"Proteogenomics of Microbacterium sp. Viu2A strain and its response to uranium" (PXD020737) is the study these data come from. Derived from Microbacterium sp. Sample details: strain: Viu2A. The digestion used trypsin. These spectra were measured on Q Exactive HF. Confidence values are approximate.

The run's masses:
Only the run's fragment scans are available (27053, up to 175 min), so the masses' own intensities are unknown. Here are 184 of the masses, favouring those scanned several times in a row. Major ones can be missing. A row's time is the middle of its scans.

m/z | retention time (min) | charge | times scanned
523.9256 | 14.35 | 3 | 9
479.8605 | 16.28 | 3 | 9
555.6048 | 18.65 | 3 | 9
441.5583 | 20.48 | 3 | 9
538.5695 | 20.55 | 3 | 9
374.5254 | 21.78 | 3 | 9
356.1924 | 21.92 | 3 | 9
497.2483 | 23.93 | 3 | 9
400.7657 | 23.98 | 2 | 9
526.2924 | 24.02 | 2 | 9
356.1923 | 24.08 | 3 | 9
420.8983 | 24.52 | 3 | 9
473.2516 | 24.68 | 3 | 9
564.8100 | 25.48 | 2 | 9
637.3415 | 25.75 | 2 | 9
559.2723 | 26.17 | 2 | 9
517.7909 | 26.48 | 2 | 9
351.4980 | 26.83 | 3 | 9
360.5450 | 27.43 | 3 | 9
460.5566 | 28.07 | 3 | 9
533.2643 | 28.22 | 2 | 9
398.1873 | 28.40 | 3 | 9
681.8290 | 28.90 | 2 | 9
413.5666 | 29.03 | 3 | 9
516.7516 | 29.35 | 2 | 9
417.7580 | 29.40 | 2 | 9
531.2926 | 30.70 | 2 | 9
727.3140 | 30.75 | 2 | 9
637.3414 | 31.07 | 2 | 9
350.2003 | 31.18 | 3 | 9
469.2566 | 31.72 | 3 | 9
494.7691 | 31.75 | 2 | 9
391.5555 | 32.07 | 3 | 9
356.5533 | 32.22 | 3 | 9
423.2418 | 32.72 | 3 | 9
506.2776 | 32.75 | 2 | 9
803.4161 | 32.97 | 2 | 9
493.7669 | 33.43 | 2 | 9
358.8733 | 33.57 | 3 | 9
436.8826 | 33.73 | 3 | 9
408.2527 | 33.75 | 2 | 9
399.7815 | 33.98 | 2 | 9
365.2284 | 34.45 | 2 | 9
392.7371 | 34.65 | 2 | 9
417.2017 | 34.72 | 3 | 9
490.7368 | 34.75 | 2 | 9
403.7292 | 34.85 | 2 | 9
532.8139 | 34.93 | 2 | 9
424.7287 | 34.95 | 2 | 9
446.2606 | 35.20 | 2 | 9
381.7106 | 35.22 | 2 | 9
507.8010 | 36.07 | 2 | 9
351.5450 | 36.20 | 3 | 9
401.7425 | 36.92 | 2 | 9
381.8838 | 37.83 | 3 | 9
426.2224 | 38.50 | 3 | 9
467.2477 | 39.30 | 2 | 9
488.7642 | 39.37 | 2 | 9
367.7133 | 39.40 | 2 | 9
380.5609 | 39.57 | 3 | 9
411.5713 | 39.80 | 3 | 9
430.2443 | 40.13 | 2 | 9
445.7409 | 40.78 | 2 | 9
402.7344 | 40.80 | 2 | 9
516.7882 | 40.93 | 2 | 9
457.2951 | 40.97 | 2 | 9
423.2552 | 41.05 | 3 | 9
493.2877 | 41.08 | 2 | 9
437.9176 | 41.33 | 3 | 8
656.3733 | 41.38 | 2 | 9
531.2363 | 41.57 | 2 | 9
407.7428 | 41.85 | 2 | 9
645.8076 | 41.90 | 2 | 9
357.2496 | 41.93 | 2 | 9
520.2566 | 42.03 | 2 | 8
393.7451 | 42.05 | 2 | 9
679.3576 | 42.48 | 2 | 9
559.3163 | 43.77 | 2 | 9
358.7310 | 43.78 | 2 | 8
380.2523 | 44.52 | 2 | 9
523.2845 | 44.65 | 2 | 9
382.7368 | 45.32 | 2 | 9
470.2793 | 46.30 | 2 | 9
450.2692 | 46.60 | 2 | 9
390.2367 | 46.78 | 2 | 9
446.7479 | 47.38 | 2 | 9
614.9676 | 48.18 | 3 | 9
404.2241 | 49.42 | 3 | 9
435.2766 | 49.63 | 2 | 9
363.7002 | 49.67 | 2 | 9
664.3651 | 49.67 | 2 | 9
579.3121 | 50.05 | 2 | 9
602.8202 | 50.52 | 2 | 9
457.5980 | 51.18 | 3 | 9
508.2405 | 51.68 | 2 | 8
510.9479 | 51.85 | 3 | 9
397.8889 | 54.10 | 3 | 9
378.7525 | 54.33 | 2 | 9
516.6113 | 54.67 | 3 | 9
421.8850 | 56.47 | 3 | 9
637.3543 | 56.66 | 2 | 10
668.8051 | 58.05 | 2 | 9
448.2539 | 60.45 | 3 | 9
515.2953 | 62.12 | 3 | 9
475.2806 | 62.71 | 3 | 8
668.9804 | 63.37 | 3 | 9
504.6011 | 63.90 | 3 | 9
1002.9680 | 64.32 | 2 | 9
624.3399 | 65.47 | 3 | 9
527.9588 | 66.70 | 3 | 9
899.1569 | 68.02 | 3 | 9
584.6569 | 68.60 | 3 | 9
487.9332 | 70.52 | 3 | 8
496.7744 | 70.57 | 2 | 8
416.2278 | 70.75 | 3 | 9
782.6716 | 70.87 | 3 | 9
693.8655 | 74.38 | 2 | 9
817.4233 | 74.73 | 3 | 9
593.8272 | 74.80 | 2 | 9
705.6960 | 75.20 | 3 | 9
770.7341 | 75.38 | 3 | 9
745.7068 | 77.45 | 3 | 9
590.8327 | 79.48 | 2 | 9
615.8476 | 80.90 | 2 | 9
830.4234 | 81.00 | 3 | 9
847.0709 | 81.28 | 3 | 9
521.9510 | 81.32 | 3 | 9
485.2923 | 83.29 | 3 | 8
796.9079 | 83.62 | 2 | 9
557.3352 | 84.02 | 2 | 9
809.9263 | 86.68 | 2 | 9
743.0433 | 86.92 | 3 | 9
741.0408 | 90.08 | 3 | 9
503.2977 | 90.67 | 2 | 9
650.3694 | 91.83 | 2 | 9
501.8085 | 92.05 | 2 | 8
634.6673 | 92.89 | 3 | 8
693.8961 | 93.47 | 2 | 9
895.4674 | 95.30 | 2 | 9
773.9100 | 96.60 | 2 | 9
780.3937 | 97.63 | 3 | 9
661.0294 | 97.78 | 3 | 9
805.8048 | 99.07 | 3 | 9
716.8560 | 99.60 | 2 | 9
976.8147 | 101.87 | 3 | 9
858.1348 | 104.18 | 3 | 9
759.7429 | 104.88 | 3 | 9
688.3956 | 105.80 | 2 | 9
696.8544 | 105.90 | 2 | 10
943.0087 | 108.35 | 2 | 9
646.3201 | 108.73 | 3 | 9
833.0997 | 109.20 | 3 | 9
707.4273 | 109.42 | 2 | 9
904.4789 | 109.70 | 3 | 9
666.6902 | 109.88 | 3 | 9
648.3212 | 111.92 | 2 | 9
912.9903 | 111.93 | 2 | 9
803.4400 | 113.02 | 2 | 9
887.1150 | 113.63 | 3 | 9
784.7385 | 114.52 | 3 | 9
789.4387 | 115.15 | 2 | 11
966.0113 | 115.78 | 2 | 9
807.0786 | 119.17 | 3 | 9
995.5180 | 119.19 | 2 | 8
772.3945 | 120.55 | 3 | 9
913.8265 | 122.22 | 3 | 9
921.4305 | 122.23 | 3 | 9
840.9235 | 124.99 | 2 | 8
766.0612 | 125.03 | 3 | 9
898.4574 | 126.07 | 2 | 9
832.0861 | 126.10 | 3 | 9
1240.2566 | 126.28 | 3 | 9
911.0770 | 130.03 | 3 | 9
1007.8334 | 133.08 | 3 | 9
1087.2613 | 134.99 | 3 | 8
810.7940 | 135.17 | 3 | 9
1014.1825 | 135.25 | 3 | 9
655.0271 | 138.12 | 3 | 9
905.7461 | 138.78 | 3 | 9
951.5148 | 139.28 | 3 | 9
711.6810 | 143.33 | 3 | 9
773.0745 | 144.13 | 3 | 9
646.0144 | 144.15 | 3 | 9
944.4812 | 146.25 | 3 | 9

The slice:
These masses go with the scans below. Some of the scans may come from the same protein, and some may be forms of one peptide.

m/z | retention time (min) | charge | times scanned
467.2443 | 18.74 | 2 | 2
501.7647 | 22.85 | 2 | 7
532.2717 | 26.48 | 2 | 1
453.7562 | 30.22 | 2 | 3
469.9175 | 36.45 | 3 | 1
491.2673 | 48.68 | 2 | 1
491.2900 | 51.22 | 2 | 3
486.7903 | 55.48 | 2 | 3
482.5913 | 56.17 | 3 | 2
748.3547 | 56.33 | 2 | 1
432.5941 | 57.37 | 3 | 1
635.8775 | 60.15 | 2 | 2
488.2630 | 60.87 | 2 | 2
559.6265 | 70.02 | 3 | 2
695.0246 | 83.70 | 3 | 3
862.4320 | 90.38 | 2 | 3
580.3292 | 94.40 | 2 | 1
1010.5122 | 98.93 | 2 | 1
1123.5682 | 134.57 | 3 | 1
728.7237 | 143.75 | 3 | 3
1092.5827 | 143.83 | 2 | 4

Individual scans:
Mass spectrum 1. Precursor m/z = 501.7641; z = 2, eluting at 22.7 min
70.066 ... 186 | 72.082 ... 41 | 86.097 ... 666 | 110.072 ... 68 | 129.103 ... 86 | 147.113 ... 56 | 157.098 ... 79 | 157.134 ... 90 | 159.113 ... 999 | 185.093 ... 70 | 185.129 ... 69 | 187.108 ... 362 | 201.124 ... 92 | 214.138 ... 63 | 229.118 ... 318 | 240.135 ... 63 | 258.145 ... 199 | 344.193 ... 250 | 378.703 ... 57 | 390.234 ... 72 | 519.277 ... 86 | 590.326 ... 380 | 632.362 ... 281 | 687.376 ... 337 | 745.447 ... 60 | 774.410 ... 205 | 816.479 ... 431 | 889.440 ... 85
Explained peaks:
- 590.326: y(6)
- 687.376: y(7) +P
- 344.193: y(7) 2+
- 774.410: y(8) +S
- 889.440: y(9) +D
- 229.118: b(2) +ID
- 378.703: y(8)-H2O 2+
- 201.124: a(2)
- 157.098: int(SP-CO)
- 185.093: int(SP)
- 70.066: imm. P
- 72.082: imm. V
- 86.097: imm. L/I
Peptide: IDSPSGTAVR
Conf.: strong, 90%
Probably co-isolated: SVALIEKDK (2+, m/z 501.80): y(1) 147.113, b(2) 187.108, b(3) 258.145, y(3) 390.234, y(4) 519.277, y(5) 632.362, y(6) 745.447, y(7) 816.479

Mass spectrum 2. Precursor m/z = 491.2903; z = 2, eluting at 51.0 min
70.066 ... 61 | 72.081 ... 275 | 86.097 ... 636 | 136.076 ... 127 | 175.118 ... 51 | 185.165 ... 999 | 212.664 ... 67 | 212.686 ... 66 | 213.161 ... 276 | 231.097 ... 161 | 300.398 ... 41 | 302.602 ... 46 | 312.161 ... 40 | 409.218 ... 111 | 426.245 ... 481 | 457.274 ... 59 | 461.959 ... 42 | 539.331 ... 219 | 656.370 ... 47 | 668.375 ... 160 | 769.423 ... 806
Explained peaks:
- 175.118: y(1) +R
- 426.245: y(4) +PGP
- 539.331: y(5) +L
- 668.375: y(6) +E
- 769.423: y(7) +T
- 213.161: b(2) +LV
- 409.218: y(4)-NH3
- 185.165: a(2)
- 231.097: int(TE)
- 70.066: imm. P
- 72.081: imm. V
- 86.097: imm. L/I
Peptide: LVTELPGPR
Conf.: very strong, 99%

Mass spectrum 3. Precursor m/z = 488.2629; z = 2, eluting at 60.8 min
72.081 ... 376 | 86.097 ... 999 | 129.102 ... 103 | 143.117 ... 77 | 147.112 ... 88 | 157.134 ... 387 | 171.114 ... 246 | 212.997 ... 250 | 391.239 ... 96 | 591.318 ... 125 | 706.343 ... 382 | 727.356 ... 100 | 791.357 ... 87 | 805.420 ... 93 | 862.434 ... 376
Explained peaks:
- 147.112: y(1) +K
- 391.239: y(3) +LM
- 591.318: y(5) +AE
- 706.343: y(6) +D
- 805.420: y(7) +V
- 862.434: y(8) +G
- 171.114: b(2) +LG
- 129.102: y(1)-H2O
- 143.117: a(2)
- 72.081: imm. V
- 86.097: imm. L/I
Peptide: LGVDAELMK
Conf.: very strong, 99%

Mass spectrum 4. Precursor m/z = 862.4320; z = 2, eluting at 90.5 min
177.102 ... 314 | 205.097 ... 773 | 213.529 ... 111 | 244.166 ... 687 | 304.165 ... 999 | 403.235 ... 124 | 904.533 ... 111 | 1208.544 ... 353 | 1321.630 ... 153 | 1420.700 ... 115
Explained peaks:
- 244.166: y(2) +PK
- 1208.544: y(10)
- 1321.630: y(11) +L
- 1420.700: y(12) +V
- 205.097: b(2) +GF
- 304.165: b(3) +V
- 403.235: b(4) +V
- 177.102: a(2)
Peptide: GFVVLDSYNQELDPK
Conf.: strong, 90%

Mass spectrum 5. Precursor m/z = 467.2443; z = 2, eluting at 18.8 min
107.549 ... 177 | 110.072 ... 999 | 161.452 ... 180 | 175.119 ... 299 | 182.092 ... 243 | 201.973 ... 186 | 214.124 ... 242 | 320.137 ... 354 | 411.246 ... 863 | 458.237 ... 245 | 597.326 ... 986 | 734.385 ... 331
Explained peaks:
- 175.119: y(1) +R
- 411.246: y(3) +HV
- 597.326: y(4) +W
- 734.385: y(5) +H
- 182.092: b(2)-H2O
- 320.137: b(3)-NH3
- 458.237: p-H2O 2+
- 110.072: imm. H
Peptide: QAHWHVR
Conf.: very strong, 99%

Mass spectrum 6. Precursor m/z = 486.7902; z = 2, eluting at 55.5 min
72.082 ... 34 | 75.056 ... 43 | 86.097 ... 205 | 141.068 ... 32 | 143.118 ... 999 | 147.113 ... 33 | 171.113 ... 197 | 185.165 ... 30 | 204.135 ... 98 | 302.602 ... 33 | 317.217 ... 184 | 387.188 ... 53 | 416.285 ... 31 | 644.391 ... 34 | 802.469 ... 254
Explained peaks:
- 147.113: y(1) +K
- 204.135: y(2) +G
- 317.217: y(3) +L
- 416.285: y(4) +V
- 644.391: y(6) +EV
- 802.469: y(8) +GT
- 171.113: b(2) +GI
- 143.118: a(2)
- 387.188: int(GTEV)
- 72.082: imm. V
- 86.097: imm. L/I
Peptide: GIGTEVVLGK
Conf.: very strong, 99%

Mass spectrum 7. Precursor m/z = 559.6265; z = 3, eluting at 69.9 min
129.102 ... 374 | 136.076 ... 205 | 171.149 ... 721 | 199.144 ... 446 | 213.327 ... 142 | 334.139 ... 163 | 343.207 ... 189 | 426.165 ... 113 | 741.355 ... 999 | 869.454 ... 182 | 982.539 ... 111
Explained peaks:
- 343.207: y(3) +APR
- 741.355: y(7)
- 869.454: y(8) +K
- 982.539: y(9) +L
- 199.144: b(2) +VV
- 171.149: a(2)
- 334.139: int(AFD)
- 426.165: int(FDY)
- 136.076: imm. Y
Peptide: VVAFDYLKPGEDAPR
Conf.: strong, 90%

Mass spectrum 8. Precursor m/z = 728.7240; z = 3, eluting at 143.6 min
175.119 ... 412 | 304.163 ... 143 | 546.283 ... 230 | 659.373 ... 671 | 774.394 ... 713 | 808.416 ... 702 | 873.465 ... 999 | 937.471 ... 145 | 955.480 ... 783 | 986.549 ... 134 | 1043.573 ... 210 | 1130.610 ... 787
Explained peaks:
- 175.119: y(1) +R
- 304.163: y(2) +E
- 546.283: y(4) +IE
- 659.373: y(5) +L
- 774.394: y(6) +D
- 873.465: y(7) +V
- 986.549: y(8) +I
- 1043.573: y(9) +G
- 1130.610: y(10) +S
- 808.416: b(9)
- 955.480: b(10) +F
- 937.471: b(10)-H2O
Peptide: TPTPGVSPAFVSGIVDLIEER
Conf.: very strong, 99%

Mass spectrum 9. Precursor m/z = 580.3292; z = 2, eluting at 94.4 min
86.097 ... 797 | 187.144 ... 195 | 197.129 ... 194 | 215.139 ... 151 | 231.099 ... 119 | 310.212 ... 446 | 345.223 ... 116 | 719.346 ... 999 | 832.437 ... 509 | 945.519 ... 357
Explained peaks:
- 345.223: y(3) +AVR
- 719.346: y(7)
- 832.437: y(8) +L
- 945.519: y(9) +L
- 215.139: b(2) +LT
- 197.129: b(2)-H2O
- 310.212: b(3)-H2O
- 187.144: a(2)
- 86.097: imm. L/I
Peptide: LTLLGMADAVR
Conf.: strong, 90%

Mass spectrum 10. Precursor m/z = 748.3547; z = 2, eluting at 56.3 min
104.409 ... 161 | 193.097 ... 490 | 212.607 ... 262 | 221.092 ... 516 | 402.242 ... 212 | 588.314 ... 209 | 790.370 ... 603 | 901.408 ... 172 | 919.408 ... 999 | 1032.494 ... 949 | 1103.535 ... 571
Explained peaks:
- 402.242: y(3) +VQR
- 588.314: y(5) +AD
- 790.370: y(7) +SD
- 919.408: y(8) +E
- 1032.494: y(9) +L
- 1103.535: y(10) +A
- 221.092: b(2) +GY
- 901.408: y(8)-H2O
- 193.097: a(2)
Peptide: GYATALESDADVQR
Conf.: very strong, 99%

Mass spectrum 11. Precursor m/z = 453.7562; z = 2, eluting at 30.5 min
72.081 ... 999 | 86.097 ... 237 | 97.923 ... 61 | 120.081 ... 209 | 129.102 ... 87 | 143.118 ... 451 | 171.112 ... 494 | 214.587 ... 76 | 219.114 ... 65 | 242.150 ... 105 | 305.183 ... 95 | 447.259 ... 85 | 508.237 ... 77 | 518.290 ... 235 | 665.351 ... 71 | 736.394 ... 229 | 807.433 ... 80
Explained peaks:
- 305.183: y(3) +SAK
- 447.259: y(5) +AA
- 518.290: y(6) +A
- 665.351: y(7) +F
- 736.394: y(8) +A
- 807.433: y(9) +A
- 171.112: b(2) +VA
- 242.150: b(3) +A
- 129.102: y(1)-H2O
- 143.118: a(2)
- 219.114: int(AF)
- 72.081: imm. V
- 120.081: imm. F
Peptide: VAAFAAASAK
Conf.: very strong, 99%

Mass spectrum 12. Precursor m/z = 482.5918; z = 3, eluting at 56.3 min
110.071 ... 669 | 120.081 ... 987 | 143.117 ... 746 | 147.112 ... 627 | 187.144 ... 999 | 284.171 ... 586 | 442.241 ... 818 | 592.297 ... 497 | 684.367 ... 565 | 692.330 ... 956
Explained peaks:
- 147.112: y(1) +K
- 592.297: y(6)
- 442.241: b(4)
- 684.367: b(6) +IE
Peptide: RGDLIEVAASETGK
Conf.: strong, 90%

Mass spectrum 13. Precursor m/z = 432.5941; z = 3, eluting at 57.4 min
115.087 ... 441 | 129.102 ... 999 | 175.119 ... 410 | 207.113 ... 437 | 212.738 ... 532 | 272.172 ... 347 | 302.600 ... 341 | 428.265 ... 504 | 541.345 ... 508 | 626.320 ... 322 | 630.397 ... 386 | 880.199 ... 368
Explained peaks:
- 175.119: y(1) +R
- 272.172: y(2) +P
- 428.265: y(4) +GV
- 541.345: y(5) +I
- 115.087: a(2)
Peptide: AALLEKEIGVPR
Conf.: strong, 90%

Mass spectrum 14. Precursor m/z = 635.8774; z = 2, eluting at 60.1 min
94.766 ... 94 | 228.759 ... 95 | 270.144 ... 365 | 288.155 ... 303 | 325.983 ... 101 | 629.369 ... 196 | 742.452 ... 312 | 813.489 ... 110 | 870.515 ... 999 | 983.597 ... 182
Explained peaks:
- 629.369: y(6)
- 742.452: y(7) +I
- 813.489: y(8) +A
- 870.515: y(9) +G
- 983.597: y(10) +I
- 288.155: b(3) +SSL
- 270.144: b(3)-H2O
Peptide: SSLIGAISAARPK
Conf.: strong, 90%

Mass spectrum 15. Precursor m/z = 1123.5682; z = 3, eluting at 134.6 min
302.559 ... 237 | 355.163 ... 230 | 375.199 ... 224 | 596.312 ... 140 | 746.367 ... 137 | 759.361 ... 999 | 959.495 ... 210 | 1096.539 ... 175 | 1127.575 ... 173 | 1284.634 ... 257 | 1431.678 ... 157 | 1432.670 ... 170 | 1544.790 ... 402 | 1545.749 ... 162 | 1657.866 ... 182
Explained peaks:
- 375.199: y(3) +AER
- 759.361: y(7)
- 959.495: y(9) +SI
- 1096.539: y(10) +H
- 1431.678: y(13) +FST
- 1544.790: y(14) +L
- 1657.866: y(15) +I
- 746.367: b(7)
- 1284.634: b(13)
- 355.163: int(PAAD)
- 1432.670: y(13) isotope
Peptide: EAVEGFLAEGIPAADIQILFSTHSIPTADAER
Conf.: strong, 90%

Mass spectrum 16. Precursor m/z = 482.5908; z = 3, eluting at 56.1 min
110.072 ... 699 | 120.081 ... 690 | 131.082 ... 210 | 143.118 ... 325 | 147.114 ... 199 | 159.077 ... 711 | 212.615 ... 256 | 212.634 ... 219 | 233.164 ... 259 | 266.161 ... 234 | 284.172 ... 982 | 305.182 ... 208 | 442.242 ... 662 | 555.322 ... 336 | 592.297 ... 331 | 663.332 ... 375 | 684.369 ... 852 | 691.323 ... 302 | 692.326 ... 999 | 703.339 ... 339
The same precursor as scan 12 and at about the same time. Shared peaks include scan 12's b(4), b(6), y(1) and y(6).
Explained peaks:
- 147.114: y(1) +K
- 305.182: y(3) +TG
- 592.297: y(6) +ASE
- 663.332: y(7) +A
- 442.242: b(4)
- 555.322: b(5) +I
- 684.369: b(6) +E
Peptide: RGDLIEVAASETGK
Conf.: very strong, 99%

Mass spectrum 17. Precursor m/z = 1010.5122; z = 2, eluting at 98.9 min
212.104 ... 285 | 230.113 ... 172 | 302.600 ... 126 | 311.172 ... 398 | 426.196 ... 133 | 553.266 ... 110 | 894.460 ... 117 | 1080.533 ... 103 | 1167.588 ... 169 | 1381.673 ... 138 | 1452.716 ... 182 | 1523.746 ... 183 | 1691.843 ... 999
Explained peaks:
- 553.266: y(4)
- 894.460: y(7) +ELV
- 1080.533: y(8) +W
- 1167.588: y(9) +S
- 1381.673: y(11) +DV
- 1452.716: y(12) +A
- 1523.746: y(13) +A
- 1691.843: y(15) +PA
- 230.113: b(2) +QT
- 212.104: b(2)-H2O
- 311.172: b(3)-H2O
- 426.196: int(PAAAD)
Peptide: QTVPAAADVSWELVYQSR
Conf.: very strong, 99%

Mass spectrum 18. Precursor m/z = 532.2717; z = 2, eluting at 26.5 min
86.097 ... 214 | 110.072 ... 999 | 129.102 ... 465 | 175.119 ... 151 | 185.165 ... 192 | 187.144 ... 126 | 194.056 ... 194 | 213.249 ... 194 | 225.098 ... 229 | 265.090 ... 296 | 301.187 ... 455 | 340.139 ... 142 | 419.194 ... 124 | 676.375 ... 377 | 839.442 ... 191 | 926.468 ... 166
Explained peaks:
- 175.119: y(1) +R
- 676.375: y(5)
- 839.442: y(6) +Y
- 926.468: y(7) +S
- 225.098: b(2) +HS
- 86.097: imm. L/I
- 110.072: imm. H
Peptide: HSYPIYQR
Conf.: very strong, 99%

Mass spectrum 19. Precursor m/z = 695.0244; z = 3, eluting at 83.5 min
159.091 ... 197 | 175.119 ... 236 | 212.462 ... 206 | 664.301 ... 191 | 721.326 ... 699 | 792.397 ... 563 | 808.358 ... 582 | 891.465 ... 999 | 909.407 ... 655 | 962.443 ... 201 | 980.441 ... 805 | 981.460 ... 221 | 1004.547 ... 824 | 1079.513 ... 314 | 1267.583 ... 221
Explained peaks:
- 175.119: y(1) +R
- 664.301: y(5)
- 721.326: y(6) +G
- 808.358: y(7) +S
- 909.407: y(8) +T
- 980.441: y(9) +A
- 1079.513: y(10) +V
- 792.397: b(8)
- 891.465: b(9) +V
- 1004.547: b(10) +L
- 962.443: y(9)-H2O
- 159.091: imm. W
Peptide: AAVEHGINVLVATSGWSSER
Conf.: strong, 90%

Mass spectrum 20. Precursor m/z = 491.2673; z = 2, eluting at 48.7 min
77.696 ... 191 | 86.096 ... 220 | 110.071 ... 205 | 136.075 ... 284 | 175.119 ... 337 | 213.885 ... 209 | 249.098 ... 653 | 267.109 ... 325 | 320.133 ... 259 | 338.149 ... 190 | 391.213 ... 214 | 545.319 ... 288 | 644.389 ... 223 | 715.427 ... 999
Explained peaks:
- 175.119: y(1) +R
- 545.319: y(4) +WAL
- 644.389: y(5) +V
- 715.427: y(6) +A
- 267.109: b(2) +EH
- 338.149: b(3) +A
- 249.098: b(2)-H2O
- 320.133: b(3)-H2O
- 86.096: imm. L/I
- 110.071: imm. H
Peptide: EHAVWALR
Conf.: very strong, 99%

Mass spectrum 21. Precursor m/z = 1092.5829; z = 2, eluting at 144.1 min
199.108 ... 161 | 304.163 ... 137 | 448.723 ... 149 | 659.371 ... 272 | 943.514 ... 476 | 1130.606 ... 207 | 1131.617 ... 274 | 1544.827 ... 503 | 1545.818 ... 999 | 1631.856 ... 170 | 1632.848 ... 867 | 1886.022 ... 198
The same neutral mass as scan 8, at another charge. Shared peaks include that scan's y(2), y(5) and y(10).
Explained peaks:
- 304.163: y(2) +ER
- 659.371: y(5) +LIE
- 1130.606: y(10)
- 1544.827: y(14)
- 1631.856: y(15) +S
- 199.108: b(2) +TP
- 1131.617: y(10) isotope
Peptide: TPTPGVSPAFVSGIVDLIEER
Conf.: strong, 90%

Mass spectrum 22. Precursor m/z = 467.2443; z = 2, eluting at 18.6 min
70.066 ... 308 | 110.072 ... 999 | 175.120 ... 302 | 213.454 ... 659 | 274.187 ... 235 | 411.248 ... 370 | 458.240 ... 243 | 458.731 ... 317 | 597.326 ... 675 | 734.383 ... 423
Same precursor as scan 5 and at about the same time. The peaks in common include scan 5's y(1), y(3), y(4) and y(5).
Explained peaks:
- 175.120: y(1) +R
- 274.187: y(2) +V
- 411.248: y(3) +H
- 597.326: y(4) +W
- 734.383: y(5) +H
- 458.240: p-H2O 2+
- 458.731: p-NH3 2+
- 110.072: imm. H
Peptide: QAHWHVR
Conf.: very strong, 99%

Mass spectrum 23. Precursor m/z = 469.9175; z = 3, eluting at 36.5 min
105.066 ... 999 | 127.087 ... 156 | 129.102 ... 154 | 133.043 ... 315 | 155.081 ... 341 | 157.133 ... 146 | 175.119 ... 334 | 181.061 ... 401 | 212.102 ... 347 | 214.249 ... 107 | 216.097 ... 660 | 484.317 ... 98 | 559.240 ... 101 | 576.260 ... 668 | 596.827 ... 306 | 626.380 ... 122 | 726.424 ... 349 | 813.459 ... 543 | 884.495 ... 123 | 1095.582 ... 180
Explained peaks:
- 175.119: y(1) +R
- 726.424: y(6)
- 813.459: y(7) +S
- 884.495: y(8) +A
- 1095.582: y(11) +GGP
- 596.827: y(12) 2+ +P
- 216.097: b(2) +SQ
- 212.102: int(PGG)
Peptide: SQPGGPASSTLHLR
Conf.: strong, 90%

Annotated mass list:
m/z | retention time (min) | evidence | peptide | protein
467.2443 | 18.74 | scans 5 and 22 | QAHWHVR | DNA starvation/stationary phase protection protein (A0ACD4B1F5)
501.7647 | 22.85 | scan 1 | IDSPSGTAVR | dapB
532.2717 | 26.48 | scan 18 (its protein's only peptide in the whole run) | HSYPIYQR | SnoaL-like domain-containing protein (A0AAD3X2D9) (rests on one peptide)
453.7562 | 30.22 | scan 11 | VAAFAAASAK | Enoyl-CoA hydratase/isomerase family protein (A0AAJ6AQ29)
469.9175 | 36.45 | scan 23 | SQPGGPASSTLHLR | a variant or close relative of L-glutamate gamma-semialdehyde dehydrogenase (A0A4Y4B6J0)
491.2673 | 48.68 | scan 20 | EHAVWALR | leuD
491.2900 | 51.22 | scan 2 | LVTELPGPR | gabT
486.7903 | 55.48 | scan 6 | GIGTEVVLGK | argB
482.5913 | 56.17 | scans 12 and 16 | RGDLIEVAASETGK | L-glutamate gamma-semialdehyde dehydrogenase (A0A4Y4B6J0)
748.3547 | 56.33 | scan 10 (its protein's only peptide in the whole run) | GYATALESDADVQR | Pyridoxamine 5'-phosphate oxidase (A0A4Y4B1Q8) (rests on one peptide)
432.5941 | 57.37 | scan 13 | AALLEKEIGVPR | Mechanosensitive ion channel (A0AAD4A017)
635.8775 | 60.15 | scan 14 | SSLIGAISAARPK | obgE
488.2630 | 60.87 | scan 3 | LGVDAELMK | ffh
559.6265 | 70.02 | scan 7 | VVAFDYLKPGEDAPR | WYL domain-containing protein (A0AAD3X508)
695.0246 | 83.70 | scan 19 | AAVEHGINVLVATSGWSSER | dapB
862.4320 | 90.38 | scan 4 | GFVVLDSYNQELDPK | Uncharacterized protein (A0A4Y4B7N7)
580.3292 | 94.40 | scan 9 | LTLLGMADAVR | Dihydrolipoamide acetyltransferase component of pyruvate dehydrogenase complex (A0AAD3X6L9)
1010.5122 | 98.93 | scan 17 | QTVPAAADVSWELVYQSR | hemH
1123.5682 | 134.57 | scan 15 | EAVEGFLAEGIPAADIQILFSTHSIPTADAER | hemH
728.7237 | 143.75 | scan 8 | TPTPGVSPAFVSGIVDLIEER | hemH
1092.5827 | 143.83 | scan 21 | TPTPGVSPAFVSGIVDLIEER | hemH

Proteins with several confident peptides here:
- Scans 1 and 19: 2 peptides of 4-hydroxy-tetrahydrodipicolinate reductase (dapB, A0A4Y4BDY4, Microbacterium maritypicum). These scans cover residues 64-83 and 136-145 of its 246 residues.
- Scans 8, 15, 17 and 21: 3 peptides of Coproporphyrin III ferrochelatase (hemH, A0A4Y4B7T8, Microbacterium maritypicum). These scans cover residues 188-219, 250-267 and 331-351 of its 394 residues.
- Scans 12, 16 and 23: 2 peptides of L-glutamate gamma-semialdehyde dehydrogenase (MLI01_22830, A0A4Y4B6J0, Microbacterium maritypicum) or of its close relatives.